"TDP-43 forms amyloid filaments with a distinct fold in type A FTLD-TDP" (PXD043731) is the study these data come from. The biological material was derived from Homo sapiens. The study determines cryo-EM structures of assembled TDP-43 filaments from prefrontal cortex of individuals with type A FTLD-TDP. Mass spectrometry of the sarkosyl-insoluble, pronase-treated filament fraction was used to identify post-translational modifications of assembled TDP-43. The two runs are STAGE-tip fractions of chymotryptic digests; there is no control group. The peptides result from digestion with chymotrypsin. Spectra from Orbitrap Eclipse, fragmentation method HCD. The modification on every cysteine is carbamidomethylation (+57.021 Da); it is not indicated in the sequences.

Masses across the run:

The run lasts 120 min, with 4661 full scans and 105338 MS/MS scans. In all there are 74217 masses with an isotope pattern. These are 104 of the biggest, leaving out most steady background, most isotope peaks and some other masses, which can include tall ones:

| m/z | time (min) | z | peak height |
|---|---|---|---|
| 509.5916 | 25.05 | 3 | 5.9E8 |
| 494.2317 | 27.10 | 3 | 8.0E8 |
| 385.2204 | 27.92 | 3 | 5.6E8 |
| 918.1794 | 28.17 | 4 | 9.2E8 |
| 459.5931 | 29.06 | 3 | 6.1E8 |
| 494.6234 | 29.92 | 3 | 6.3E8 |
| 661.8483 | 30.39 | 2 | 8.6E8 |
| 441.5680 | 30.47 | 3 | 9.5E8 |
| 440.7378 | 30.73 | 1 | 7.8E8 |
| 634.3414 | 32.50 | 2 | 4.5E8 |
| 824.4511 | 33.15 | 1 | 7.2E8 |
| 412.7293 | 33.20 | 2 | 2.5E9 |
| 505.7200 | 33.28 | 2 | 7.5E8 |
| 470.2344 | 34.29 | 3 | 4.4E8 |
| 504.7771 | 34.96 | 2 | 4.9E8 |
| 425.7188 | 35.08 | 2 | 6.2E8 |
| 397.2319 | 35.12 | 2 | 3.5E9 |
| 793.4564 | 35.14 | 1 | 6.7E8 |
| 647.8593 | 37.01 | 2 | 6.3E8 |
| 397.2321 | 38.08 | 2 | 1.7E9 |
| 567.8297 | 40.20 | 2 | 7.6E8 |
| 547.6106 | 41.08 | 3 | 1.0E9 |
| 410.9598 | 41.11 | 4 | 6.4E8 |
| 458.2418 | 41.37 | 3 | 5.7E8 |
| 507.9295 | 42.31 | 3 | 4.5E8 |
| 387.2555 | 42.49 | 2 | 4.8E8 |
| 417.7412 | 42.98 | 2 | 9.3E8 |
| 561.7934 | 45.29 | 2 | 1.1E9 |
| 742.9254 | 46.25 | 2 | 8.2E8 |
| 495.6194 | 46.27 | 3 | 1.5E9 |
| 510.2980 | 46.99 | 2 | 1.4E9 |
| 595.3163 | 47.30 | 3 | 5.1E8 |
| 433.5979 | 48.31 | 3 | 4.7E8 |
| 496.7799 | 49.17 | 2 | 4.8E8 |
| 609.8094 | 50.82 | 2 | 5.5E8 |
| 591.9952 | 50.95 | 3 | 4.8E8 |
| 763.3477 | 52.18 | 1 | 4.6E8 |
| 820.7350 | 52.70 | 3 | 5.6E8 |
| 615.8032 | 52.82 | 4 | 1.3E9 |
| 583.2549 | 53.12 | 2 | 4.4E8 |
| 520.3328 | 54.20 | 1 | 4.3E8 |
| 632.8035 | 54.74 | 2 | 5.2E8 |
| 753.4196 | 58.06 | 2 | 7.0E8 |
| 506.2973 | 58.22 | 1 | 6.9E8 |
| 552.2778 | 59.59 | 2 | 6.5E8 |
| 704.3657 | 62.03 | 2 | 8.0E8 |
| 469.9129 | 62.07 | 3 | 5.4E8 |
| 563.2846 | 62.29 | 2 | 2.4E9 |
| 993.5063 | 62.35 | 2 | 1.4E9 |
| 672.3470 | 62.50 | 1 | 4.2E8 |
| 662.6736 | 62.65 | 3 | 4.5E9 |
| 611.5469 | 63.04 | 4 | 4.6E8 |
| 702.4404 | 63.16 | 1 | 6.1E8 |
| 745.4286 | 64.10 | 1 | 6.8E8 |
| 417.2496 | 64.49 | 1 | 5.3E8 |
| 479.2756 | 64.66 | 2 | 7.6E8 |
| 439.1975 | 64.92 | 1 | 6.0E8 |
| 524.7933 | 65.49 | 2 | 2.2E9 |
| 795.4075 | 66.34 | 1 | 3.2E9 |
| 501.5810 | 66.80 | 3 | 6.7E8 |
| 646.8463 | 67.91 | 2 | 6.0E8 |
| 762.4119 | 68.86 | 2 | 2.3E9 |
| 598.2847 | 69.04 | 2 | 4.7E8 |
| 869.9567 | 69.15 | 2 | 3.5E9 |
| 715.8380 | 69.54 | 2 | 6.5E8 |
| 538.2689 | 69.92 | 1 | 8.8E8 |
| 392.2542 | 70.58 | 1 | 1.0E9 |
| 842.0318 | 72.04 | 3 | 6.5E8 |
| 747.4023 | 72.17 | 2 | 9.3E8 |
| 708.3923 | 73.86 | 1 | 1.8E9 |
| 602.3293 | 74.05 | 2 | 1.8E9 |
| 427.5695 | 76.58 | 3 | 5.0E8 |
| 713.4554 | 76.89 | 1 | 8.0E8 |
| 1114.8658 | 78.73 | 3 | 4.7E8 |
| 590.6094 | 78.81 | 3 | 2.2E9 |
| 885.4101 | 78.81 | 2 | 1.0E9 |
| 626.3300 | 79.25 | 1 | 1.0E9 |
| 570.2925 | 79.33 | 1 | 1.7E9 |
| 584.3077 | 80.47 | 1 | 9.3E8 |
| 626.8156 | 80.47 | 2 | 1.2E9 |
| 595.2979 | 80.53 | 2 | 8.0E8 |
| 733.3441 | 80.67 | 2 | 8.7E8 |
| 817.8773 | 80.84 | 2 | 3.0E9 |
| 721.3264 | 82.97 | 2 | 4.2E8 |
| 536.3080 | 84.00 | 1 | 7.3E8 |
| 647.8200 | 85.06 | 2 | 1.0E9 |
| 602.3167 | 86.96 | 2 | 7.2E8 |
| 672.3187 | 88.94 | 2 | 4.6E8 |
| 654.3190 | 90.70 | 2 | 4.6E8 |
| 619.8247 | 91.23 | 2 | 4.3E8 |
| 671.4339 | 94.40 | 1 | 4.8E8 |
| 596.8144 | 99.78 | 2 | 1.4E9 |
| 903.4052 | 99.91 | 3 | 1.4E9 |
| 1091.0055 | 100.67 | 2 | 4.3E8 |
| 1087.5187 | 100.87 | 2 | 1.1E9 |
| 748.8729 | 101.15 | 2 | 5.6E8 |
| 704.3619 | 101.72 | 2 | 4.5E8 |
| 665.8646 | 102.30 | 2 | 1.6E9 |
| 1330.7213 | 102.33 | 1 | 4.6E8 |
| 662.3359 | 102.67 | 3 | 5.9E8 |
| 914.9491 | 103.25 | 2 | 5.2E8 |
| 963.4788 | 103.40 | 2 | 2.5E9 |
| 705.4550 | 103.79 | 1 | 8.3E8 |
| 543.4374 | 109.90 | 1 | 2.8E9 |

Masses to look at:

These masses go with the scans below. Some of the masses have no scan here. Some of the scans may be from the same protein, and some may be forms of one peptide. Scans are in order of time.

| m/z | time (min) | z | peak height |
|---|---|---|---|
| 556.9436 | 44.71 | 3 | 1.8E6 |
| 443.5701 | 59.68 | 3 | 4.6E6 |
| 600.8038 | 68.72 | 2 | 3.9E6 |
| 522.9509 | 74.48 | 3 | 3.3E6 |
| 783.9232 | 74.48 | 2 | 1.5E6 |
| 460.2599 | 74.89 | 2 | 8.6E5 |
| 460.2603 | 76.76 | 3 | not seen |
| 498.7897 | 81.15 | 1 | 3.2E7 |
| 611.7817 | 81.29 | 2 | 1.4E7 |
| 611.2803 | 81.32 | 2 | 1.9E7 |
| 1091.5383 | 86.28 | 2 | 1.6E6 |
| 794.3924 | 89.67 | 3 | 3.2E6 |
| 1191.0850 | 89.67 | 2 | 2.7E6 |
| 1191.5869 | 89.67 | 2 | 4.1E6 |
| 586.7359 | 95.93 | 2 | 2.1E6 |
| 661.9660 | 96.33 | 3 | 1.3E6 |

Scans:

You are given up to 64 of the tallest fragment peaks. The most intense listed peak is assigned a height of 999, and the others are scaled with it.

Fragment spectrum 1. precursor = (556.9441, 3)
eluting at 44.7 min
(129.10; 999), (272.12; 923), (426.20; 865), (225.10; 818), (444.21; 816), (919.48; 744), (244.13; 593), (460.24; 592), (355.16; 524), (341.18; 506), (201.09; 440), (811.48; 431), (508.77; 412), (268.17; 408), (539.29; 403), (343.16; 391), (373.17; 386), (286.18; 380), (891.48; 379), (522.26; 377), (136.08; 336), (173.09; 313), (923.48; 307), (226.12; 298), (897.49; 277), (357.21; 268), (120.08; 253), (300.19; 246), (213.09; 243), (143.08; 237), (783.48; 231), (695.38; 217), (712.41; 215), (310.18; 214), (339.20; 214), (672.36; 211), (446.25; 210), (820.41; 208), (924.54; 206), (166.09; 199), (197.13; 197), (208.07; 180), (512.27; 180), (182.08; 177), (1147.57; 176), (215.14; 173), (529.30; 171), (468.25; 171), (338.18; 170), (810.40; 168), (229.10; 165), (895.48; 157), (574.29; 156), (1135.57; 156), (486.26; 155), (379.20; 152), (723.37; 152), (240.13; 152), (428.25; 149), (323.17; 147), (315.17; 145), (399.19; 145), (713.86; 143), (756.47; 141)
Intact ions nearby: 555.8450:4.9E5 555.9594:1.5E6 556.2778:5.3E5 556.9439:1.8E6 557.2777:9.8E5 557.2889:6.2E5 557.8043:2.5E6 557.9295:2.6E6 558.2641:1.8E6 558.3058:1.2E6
Best candidate: SHLGRPDGVPMPDKY
P(correct): 99%
Not ruled out: none
Source protein: Phosphoglycerate kinase 1 (PGK1, P00558) (or a close relative)
Fragment annotation: 272.12 (DGV internal), 225.10 (b2+), 919.48 (b9+), 460.24 (b9++), 341.18 (PDK internal), 508.77 (b10++), 891.48 (a9+), 522.26 (y4+), 136.08 (imm Y), 310.18 (y2+), 820.41 (b8+), 182.08 (y1+), 1147.57 (b11+), 338.18 (b3+), 574.29 (b11++), 713.86 (y13-H2O++)

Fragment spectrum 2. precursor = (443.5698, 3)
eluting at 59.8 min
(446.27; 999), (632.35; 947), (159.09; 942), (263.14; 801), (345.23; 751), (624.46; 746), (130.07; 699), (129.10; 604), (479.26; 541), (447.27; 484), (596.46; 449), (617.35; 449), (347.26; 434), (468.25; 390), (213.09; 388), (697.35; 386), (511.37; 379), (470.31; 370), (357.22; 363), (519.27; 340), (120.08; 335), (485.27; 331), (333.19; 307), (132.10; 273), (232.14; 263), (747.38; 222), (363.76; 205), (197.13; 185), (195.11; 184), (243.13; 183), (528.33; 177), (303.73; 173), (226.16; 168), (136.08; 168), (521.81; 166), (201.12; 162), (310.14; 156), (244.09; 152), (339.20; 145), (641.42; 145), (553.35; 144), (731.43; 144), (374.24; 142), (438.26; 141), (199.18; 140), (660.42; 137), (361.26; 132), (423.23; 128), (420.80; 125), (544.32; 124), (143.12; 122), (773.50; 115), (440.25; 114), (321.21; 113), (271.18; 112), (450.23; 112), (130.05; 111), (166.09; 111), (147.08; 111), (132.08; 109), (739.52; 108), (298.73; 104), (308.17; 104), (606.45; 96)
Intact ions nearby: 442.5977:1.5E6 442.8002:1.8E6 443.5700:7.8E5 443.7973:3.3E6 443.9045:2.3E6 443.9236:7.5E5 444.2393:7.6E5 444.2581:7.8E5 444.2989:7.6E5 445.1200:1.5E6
Best candidate: KLDQPDWTGRL
P(correct): 99%
Not ruled out: none
Source protein: Adaptin ear-binding coat-associated protein 1 (NECAP1, Q8NC96)
Fragment annotation: 446.27 (y4+), 632.35 (y5+), 159.09 (imm W), 345.23 (y3+), 468.25 (b4-NH3+), 697.35 (b6+), 357.22 (b3+), 485.27 (b4+), 132.10 (y1+), 747.38 (y6+), 339.20 (b3-H2O+), 271.18 (y2-NH3+), 308.17 (y5-NH3++)

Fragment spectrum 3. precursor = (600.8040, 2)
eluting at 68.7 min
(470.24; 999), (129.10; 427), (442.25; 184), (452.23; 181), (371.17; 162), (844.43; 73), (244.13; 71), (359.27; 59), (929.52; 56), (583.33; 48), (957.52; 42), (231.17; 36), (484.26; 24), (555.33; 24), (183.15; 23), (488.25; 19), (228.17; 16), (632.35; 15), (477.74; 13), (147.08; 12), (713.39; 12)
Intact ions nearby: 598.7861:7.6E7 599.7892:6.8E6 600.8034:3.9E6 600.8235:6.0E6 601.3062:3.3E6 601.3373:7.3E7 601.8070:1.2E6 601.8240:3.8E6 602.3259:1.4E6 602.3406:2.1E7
Best candidate: LDQPDWTGRL
P(correct): 60%
Not ruled out: KSSSSVHLMPQ (prob. 5%)
The evidence is split between these peptides.
Source protein: Adaptin ear-binding coat-associated protein 1 (NECAP1, Q8NC96), if the peptide is right
Fragment annotation (first sequence): 844.43 (y7+), 632.35 (y5+), 477.74 (y8-H2O++)

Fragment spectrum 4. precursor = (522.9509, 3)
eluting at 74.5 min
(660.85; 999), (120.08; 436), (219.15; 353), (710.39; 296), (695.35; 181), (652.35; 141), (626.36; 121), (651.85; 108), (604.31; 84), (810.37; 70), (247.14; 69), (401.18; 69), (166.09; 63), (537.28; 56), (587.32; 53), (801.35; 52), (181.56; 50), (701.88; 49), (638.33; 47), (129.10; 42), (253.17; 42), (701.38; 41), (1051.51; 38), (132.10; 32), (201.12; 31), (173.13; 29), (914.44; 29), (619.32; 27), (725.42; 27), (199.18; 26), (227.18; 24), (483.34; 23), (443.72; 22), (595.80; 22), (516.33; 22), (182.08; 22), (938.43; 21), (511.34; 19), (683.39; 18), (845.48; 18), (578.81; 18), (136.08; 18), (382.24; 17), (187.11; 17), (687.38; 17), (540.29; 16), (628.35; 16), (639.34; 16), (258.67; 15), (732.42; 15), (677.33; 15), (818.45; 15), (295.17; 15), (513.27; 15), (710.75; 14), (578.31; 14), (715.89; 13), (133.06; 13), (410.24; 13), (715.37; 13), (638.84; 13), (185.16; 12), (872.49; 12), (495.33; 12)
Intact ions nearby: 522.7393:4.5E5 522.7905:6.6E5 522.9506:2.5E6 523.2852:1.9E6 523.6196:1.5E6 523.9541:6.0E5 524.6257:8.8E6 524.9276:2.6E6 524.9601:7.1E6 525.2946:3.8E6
Best candidate: FVIRIQDGTGRSAF
P(correct): 99%
Not ruled out: none
Source protein: Adaptin ear-binding coat-associated protein 1 (NECAP1, Q8NC96)
Fragment annotation: 660.85 (y12++), 120.08 (imm F), 219.15 (a2+), 710.39 (y13++), 695.35 (y7+), 652.35 (y12-NH3++), 651.85 (y12-H2O++), 604.31 (y11++), 810.37 (y8+), 247.14 (b2+), 166.09 (y1+), 537.28 (y5+), 701.88 (y13-NH3++), 638.33 (y6+), 701.38 (b13++), 1051.51 (y10+), 595.80 (y11-NH3++), 516.33 (b4+), 938.43 (y9+), 511.34 (IRIQ internal), 258.67 (b4++), 677.33 (y7-H2O+), 872.49 (b7+)

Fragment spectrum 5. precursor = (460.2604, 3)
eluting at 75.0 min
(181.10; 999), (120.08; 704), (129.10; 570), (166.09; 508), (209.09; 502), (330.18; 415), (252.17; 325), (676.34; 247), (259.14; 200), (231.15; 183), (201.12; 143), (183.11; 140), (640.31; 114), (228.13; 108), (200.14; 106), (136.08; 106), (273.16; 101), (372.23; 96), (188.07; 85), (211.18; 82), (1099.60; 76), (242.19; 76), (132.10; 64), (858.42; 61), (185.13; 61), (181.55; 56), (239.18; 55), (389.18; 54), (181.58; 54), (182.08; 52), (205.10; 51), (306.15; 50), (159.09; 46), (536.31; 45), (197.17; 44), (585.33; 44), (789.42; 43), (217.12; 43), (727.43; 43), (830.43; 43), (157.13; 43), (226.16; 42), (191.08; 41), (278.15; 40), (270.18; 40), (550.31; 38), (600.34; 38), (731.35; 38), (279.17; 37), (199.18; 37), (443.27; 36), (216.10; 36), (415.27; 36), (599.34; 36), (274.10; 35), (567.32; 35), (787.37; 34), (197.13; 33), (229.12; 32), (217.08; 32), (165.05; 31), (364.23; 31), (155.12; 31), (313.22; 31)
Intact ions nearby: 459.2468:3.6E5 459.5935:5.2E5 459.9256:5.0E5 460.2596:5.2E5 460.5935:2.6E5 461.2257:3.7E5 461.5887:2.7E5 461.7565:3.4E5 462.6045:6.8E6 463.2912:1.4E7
Best candidate: IKLEDKVSGELF selected as M+1
P(correct): 80%
Not ruled out: none
Source protein: Adaptin ear-binding coat-associated protein 1 (NECAP1, Q8NC96), if the peptide is right
Fragment annotation: 120.08 (imm F), 166.09 (y1+), 1099.60 (b10+), 242.19 (b2+), 727.43 (b6+), 550.31 (b10++), 600.34 (b5+ iso1), 279.17 (y2+), 599.34 (b5+), 364.23 (b6++)

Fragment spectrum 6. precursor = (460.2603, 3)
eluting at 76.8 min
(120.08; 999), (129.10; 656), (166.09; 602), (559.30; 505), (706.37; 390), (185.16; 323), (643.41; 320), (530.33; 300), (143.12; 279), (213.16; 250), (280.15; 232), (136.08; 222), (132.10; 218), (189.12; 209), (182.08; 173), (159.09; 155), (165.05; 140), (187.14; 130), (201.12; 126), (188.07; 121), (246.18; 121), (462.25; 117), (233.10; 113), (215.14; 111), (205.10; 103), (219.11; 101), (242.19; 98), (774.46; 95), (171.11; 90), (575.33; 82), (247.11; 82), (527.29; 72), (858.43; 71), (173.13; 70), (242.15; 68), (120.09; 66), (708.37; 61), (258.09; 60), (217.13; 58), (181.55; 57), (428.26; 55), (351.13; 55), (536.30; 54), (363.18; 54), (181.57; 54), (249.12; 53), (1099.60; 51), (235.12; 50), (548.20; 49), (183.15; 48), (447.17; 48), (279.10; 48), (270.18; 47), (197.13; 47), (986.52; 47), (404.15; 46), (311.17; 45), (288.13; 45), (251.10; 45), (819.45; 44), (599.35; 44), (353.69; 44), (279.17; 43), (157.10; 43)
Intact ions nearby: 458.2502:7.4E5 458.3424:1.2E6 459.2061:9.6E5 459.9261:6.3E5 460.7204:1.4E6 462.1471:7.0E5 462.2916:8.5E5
Best candidate: IKLEDKVSGELF selected as M+1
P(correct): 75%
Not ruled out: none
Source protein: Adaptin ear-binding coat-associated protein 1 (NECAP1, Q8NC96), if the peptide is right
Fragment annotation: 120.08 (imm F), 166.09 (y1+), 242.19 (b2+), 1099.60 (b10+), 599.35 (b5+), 279.17 (y2+)

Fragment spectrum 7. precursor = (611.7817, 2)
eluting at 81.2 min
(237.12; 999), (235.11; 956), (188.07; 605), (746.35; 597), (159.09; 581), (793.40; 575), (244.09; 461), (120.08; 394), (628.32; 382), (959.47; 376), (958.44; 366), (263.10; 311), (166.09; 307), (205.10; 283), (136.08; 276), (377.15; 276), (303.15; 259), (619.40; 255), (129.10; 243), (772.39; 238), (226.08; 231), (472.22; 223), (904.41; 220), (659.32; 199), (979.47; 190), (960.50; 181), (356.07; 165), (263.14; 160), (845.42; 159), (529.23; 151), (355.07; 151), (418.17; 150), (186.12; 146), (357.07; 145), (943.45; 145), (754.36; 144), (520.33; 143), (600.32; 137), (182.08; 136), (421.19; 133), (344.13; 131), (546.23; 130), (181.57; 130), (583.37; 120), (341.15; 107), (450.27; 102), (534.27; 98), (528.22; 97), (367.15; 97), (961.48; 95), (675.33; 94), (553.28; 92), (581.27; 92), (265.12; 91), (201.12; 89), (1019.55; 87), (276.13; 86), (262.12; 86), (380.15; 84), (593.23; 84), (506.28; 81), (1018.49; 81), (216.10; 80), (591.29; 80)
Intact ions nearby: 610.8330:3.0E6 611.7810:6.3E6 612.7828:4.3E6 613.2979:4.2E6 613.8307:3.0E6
Best candidate: DFNVSLQDHF selected as M+1
P(correct): 99%
Not ruled out: none
Source protein: Adaptin ear-binding coat-associated protein 1 (NECAP1, Q8NC96)
Fragment annotation: 235.11 (a2+), 746.35 (y6+), 120.08 (imm F), 959.47 (y8+), 263.10 (b2+), 166.09 (y1+), 377.15 (b3+), 303.15 (y2+), 659.32 (y5+), 845.42 (y7+), 529.23 (y4-H2O+ iso1), 418.17 (y3+), 546.23 (y4+), 528.22 (y4-H2O+)

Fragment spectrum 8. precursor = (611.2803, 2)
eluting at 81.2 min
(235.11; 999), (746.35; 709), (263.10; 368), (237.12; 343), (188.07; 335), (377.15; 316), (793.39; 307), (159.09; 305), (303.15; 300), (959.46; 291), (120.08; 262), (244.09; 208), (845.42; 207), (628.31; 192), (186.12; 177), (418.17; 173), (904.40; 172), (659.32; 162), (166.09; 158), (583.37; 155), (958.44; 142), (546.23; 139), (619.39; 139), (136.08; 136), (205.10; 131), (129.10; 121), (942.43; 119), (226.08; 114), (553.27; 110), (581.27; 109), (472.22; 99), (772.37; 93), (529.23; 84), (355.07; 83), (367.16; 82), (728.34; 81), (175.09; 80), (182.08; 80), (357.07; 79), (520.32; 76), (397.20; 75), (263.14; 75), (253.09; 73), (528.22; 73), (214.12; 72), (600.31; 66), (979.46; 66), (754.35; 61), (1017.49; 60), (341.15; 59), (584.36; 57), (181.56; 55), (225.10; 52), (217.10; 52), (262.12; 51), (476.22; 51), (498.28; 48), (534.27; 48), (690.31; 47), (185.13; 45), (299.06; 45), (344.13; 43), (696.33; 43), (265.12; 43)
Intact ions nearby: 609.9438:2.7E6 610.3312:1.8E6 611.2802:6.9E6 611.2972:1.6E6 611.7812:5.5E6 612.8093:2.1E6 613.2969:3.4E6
Best candidate: DFNVSLQDHF
P(correct): 99%
Not ruled out: none
Source protein: Adaptin ear-binding coat-associated protein 1 (NECAP1, Q8NC96)
Fragment annotation: 235.11 (a2+), 746.35 (y6+), 263.10 (b2+), 377.15 (b3+), 303.15 (y2+), 959.46 (y8+), 120.08 (imm F), 244.09 (QD internal), 845.42 (y7+), 186.12 (NV-CO internal), 418.17 (y3+), 659.32 (y5+), 166.09 (y1+), 546.23 (y4+), 942.43 (y8-NH3+), 728.34 (y6-H2O+), 253.09 (DH internal), 528.22 (y4-H2O+), 214.12 (NV internal), 225.10 (DH-CO internal), 262.12 (FN internal), 476.22 (b4+)

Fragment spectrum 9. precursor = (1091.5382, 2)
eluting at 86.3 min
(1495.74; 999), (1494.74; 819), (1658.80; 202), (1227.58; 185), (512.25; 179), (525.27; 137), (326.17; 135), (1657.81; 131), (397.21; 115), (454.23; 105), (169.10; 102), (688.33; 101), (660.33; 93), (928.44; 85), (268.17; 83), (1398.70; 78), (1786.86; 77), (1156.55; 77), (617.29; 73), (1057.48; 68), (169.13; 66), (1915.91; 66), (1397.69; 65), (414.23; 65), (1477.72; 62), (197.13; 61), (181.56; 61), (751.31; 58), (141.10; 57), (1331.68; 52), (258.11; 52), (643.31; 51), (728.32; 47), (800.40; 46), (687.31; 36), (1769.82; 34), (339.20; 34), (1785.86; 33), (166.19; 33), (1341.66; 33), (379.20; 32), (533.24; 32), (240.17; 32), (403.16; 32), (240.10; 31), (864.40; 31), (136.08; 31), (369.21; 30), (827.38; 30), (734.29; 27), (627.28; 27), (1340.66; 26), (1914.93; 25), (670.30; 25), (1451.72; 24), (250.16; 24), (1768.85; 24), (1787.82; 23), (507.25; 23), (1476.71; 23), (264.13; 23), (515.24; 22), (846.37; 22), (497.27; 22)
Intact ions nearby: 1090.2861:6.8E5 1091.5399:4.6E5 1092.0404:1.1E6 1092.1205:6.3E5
Best candidate: APVEQYPGIAVETVTDSSRY
P(correct): 99%
Not ruled out: none
Source protein: Adaptin ear-binding coat-associated protein 1 (NECAP1, Q8NC96)
Fragment annotation: 1495.74 (y14+ iso1), 1494.74 (y14+), 1658.80 (y15+ iso1), 1227.58 (y11+), 512.25 (y4+), 525.27 (b5+), 326.17 (PVE internal), 1657.81 (y15+), 397.21 (b4+), 454.23 (PVEQ internal), 169.10 (b2+), 688.33 (b6+), 660.33 (a6+), 928.44 (y8+), 268.17 (b3+), 1398.70 (y13+ iso1), 1156.55 (y10+), 617.29 (PVEQY internal), 1057.48 (y9+), 169.13 (PV-CO internal), 1397.69 (y13+), 1477.72 (y14-NH3+), 197.13 (PV internal), 141.10 (a2+), 258.11 (EQ internal), 728.32 (y6+), 339.20 (PGIA internal), 1785.86 (y16+), 1341.66 (y12+ iso1), 379.20 (b4-H2O+), 240.17 (a3+), 240.10 (EQ-H2O internal), 136.08 (imm Y), 369.21 (a4+), 827.38 (y7+), 627.28 (y5+), 1340.66 (y12+), 250.16 (b3-H2O+), 1768.85 (y16-NH3+), 507.25 (b5-H2O+), 497.27 (a5+)

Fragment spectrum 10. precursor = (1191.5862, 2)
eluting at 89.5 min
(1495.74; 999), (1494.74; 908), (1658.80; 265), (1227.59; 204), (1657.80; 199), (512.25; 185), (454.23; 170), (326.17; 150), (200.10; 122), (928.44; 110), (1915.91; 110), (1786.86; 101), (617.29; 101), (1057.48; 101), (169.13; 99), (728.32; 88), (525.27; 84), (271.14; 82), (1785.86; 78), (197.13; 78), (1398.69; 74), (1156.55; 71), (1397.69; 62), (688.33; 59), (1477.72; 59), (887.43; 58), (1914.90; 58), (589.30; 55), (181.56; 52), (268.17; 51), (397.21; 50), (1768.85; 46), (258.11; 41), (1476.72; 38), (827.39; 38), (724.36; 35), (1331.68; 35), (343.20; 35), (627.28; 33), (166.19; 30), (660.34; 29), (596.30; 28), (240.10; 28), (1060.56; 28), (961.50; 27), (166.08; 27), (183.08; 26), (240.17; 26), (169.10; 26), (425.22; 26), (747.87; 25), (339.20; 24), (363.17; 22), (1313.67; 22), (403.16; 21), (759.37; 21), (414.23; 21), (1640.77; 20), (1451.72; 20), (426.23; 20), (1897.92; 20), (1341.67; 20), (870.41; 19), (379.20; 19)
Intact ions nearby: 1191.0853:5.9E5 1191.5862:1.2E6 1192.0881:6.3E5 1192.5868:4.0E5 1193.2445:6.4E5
Best candidate: AQAPVEQYPGIAVETVTDSSRY selected as M+1
P(correct): 99%
Not ruled out: none
Source protein: Adaptin ear-binding coat-associated protein 1 (NECAP1, Q8NC96)
Fragment annotation: 1495.74 (y14+ iso1), 1494.74 (y14+), 1658.80 (y15+ iso1), 1227.59 (y11+), 1657.80 (y15+), 512.25 (y4+), 454.23 (PVEQ internal), 326.17 (PVE internal), 200.10 (b2+), 928.44 (y8+), 1915.91 (y17+ iso1), 1786.86 (y16+ iso1), 617.29 (PVEQY internal), 1057.48 (y9+), 169.13 (PV-CO internal), 728.32 (y6+), 271.14 (b3+), 1785.86 (y16+), 197.13 (PV internal), 1398.69 (y13+ iso1), 1156.55 (y10+), 1397.69 (y13+), 1477.72 (y14-NH3+), 887.43 (b8+), 1914.90 (y17+), 268.17 (APV internal), 397.21 (APVE internal), 1768.85 (y16-NH3+), 258.11 (EQ internal), 1476.72 (y14-H2O+), 827.39 (y7+), 724.36 (b7+), 627.28 (y5+), 596.30 (b6+), 240.10 (EQ-H2O internal), 183.08 (b2-NH3+), 169.10 (AP internal), 425.22 (y3+), 747.87 (y14++), 339.20 (PGIA internal), 1640.77 (y15-NH3+)

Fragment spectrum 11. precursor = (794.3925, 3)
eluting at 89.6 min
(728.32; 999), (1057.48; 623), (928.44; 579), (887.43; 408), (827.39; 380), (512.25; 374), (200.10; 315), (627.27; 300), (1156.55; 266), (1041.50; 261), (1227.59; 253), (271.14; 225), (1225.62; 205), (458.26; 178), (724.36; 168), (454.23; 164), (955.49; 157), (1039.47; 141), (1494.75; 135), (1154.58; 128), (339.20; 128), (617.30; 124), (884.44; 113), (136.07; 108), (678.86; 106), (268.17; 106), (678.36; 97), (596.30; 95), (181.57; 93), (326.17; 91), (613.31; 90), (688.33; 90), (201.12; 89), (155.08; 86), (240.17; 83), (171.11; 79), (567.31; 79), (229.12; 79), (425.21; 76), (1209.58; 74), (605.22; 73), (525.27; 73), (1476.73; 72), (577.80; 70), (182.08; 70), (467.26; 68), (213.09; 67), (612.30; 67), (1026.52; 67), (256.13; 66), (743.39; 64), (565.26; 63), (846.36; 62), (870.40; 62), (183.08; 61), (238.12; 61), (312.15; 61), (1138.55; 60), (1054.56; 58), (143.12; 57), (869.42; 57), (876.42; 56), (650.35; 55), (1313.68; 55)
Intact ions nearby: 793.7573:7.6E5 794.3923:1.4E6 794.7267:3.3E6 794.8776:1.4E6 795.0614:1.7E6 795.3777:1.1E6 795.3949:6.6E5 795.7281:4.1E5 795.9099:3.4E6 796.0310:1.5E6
Against scan 9, this peptide measures about 199.09 Da heavier. Shared peaks include that scan's y5+, y6+, y7+, y8+, y9+, y10+, y11+ and y14+. Moved by the same mass: scan 9's b3+ to 467.26 (b5+ here), b4+ to 596.30 (b6+ here), b5+ to 724.36 (b7+ here), b6+ to 887.43 (b8+ here).
Best candidate: AQAPVEQYPGIAVETVTDSSRY
P(correct): 99%
Not ruled out: none
Source protein: Adaptin ear-binding coat-associated protein 1 (NECAP1, Q8NC96)
Fragment annotation: 728.32 (y6+), 1057.48 (y9+), 928.44 (y8+), 887.43 (b8+), 827.39 (y7+), 512.25 (y4+), 200.10 (b2+), 627.27 (y5+), 1156.55 (y10+), 1041.50 (b10+), 1227.59 (y11+), 271.14 (b3+), 1225.62 (b12+), 724.36 (b7+), 454.23 (PVEQ internal), 1039.47 (y9-H2O+), 1494.75 (y14+), 1154.58 (b11+), 339.20 (PGIA internal), 617.30 (PVEQY internal), 884.44 (y16-H2O++), 136.07 (imm Y), 268.17 (APV internal), 596.30 (b6+), 326.17 (PVE internal), 201.12 (TV internal), 155.08 (PG internal), 171.11 (GI internal), 567.31 (PGIAVE internal), 229.12 (VE internal), 425.21 (y3+), 1209.58 (y11-H2O+), 1476.73 (y14-H2O+), 182.08 (y1+), 467.26 (b5+), 870.40 (b8-NH3+), 183.08 (b2-NH3+), 1138.55 (y10-H2O+), 143.12 (GI-CO internal), 869.42 (b8-H2O+)

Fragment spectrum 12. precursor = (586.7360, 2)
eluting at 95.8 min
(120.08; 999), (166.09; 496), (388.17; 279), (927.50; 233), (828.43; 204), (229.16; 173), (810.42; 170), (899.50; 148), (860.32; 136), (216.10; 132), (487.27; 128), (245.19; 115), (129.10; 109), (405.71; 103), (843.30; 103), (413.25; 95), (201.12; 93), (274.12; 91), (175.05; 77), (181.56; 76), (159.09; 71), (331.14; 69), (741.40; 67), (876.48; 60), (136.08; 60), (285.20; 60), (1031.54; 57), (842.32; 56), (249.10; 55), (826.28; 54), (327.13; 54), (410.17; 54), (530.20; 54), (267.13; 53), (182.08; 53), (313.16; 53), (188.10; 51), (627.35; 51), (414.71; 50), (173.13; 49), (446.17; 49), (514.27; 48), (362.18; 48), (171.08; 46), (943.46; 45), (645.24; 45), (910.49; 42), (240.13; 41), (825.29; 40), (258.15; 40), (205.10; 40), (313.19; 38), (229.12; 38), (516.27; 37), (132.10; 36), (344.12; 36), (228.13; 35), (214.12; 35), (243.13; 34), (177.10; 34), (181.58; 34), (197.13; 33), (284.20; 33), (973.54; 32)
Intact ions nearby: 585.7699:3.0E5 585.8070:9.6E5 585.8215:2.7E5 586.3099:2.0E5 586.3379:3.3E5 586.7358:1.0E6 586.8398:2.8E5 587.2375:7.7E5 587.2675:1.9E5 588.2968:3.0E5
Best candidate: NTDWGDNGFF
P(correct): 90%
Not ruled out: none
Source protein: Cathepsin B (CTSB, P07858)
Fragment annotation: 120.08 (imm F), 166.09 (y1+), 860.32 (b8+), 216.10 (b2+), 843.30 (b8-NH3+), 159.09 (imm W), 842.32 (b8-H2O+), 313.16 (y2+), 188.10 (a2+), 344.12 (GDNG internal)

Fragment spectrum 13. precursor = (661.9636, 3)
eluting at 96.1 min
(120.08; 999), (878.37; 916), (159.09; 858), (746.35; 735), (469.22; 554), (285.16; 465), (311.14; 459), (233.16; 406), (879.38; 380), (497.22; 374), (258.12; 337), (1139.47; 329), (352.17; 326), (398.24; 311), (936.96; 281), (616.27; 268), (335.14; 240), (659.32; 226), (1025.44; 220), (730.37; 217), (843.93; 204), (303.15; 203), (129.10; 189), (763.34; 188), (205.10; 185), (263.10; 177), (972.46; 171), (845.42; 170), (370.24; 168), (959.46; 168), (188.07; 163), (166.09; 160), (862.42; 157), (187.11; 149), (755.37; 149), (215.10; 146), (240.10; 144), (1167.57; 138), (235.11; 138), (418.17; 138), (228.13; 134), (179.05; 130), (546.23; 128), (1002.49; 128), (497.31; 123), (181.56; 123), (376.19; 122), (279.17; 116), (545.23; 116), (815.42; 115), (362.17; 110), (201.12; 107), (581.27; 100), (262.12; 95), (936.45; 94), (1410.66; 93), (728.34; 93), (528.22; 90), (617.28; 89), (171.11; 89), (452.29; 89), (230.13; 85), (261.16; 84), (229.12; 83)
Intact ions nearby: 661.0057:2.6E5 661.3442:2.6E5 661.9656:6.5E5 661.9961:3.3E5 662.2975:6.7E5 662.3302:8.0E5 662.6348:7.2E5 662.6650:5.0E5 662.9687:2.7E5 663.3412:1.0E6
Compared with scan 8, the neutral mass is about 762.32 Da heavier. The peaks in common include scan 8's y1+, y2+, y3+, y4+, y5+, y6+, y7+ and y8+. Shifted by that mass: scan 8's b2+ to 1025.44 (b9+ here), b3+ to 1139.47 (b10+ here).
Best candidate: TDRGDAFDFNVSLQDHF
P(correct): 99%
Not ruled out: none
Source protein: Adaptin ear-binding coat-associated protein 1 (NECAP1, Q8NC96)
Fragment annotation: 120.08 (imm F), 878.37 (b8+), 746.35 (y6+), 1139.47 (b10+), 616.27 (b6+), 659.32 (y5+), 1025.44 (b9+), 303.15 (y2+), 763.34 (b7+), 845.42 (y7+), 959.46 (y8+), 166.09 (y1+), 418.17 (y3+), 546.23 (y4+), 545.23 (b5+), 728.34 (y6-H2O+), 528.22 (y4-H2O+)

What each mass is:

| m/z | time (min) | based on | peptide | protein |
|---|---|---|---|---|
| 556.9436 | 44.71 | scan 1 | SHLGRPDGVPMPDKY | PGK1 (or a close relative) |
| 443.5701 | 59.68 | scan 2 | KLDQPDWTGRL | NECAP1 |
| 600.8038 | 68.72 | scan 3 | LDQPDWTGRL (uncertain) | NECAP1, if the peptide is right |
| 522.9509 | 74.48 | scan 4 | FVIRIQDGTGRSAF | NECAP1 |
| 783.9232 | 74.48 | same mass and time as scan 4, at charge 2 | FVIRIQDGTGRSAF | NECAP1 |
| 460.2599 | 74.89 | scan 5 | IKLEDKVSGELF selected as M+1 (uncertain) | NECAP1, if the peptide is right |
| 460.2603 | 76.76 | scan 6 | IKLEDKVSGELF selected as M+1 (uncertain) | NECAP1, if the peptide is right |
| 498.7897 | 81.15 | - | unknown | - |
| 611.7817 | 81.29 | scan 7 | DFNVSLQDHF selected as M+1 | NECAP1 |
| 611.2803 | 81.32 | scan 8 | DFNVSLQDHF | NECAP1 |
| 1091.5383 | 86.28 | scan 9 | APVEQYPGIAVETVTDSSRY | NECAP1 |
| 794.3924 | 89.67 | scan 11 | AQAPVEQYPGIAVETVTDSSRY | NECAP1 |
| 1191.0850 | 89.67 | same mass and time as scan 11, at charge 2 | AQAPVEQYPGIAVETVTDSSRY | NECAP1 |
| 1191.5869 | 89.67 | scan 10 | AQAPVEQYPGIAVETVTDSSRY selected as M+1 | NECAP1 |
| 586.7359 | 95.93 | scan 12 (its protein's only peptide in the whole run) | NTDWGDNGFF | CTSB (rests on one peptide) |
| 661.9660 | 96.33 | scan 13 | TDRGDAFDFNVSLQDHF | NECAP1 |

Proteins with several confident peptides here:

- Scans 2, 4, 7, 8, 9, 10, 11 and 13: 6 peptides of Adaptin ear-binding coat-associated protein 1 (NECAP1, Q8NC96). These scans cover residues 37-47, 70-105 and 111-127 of its 275 residues. Scans 3, 5 and 6 may belong here too.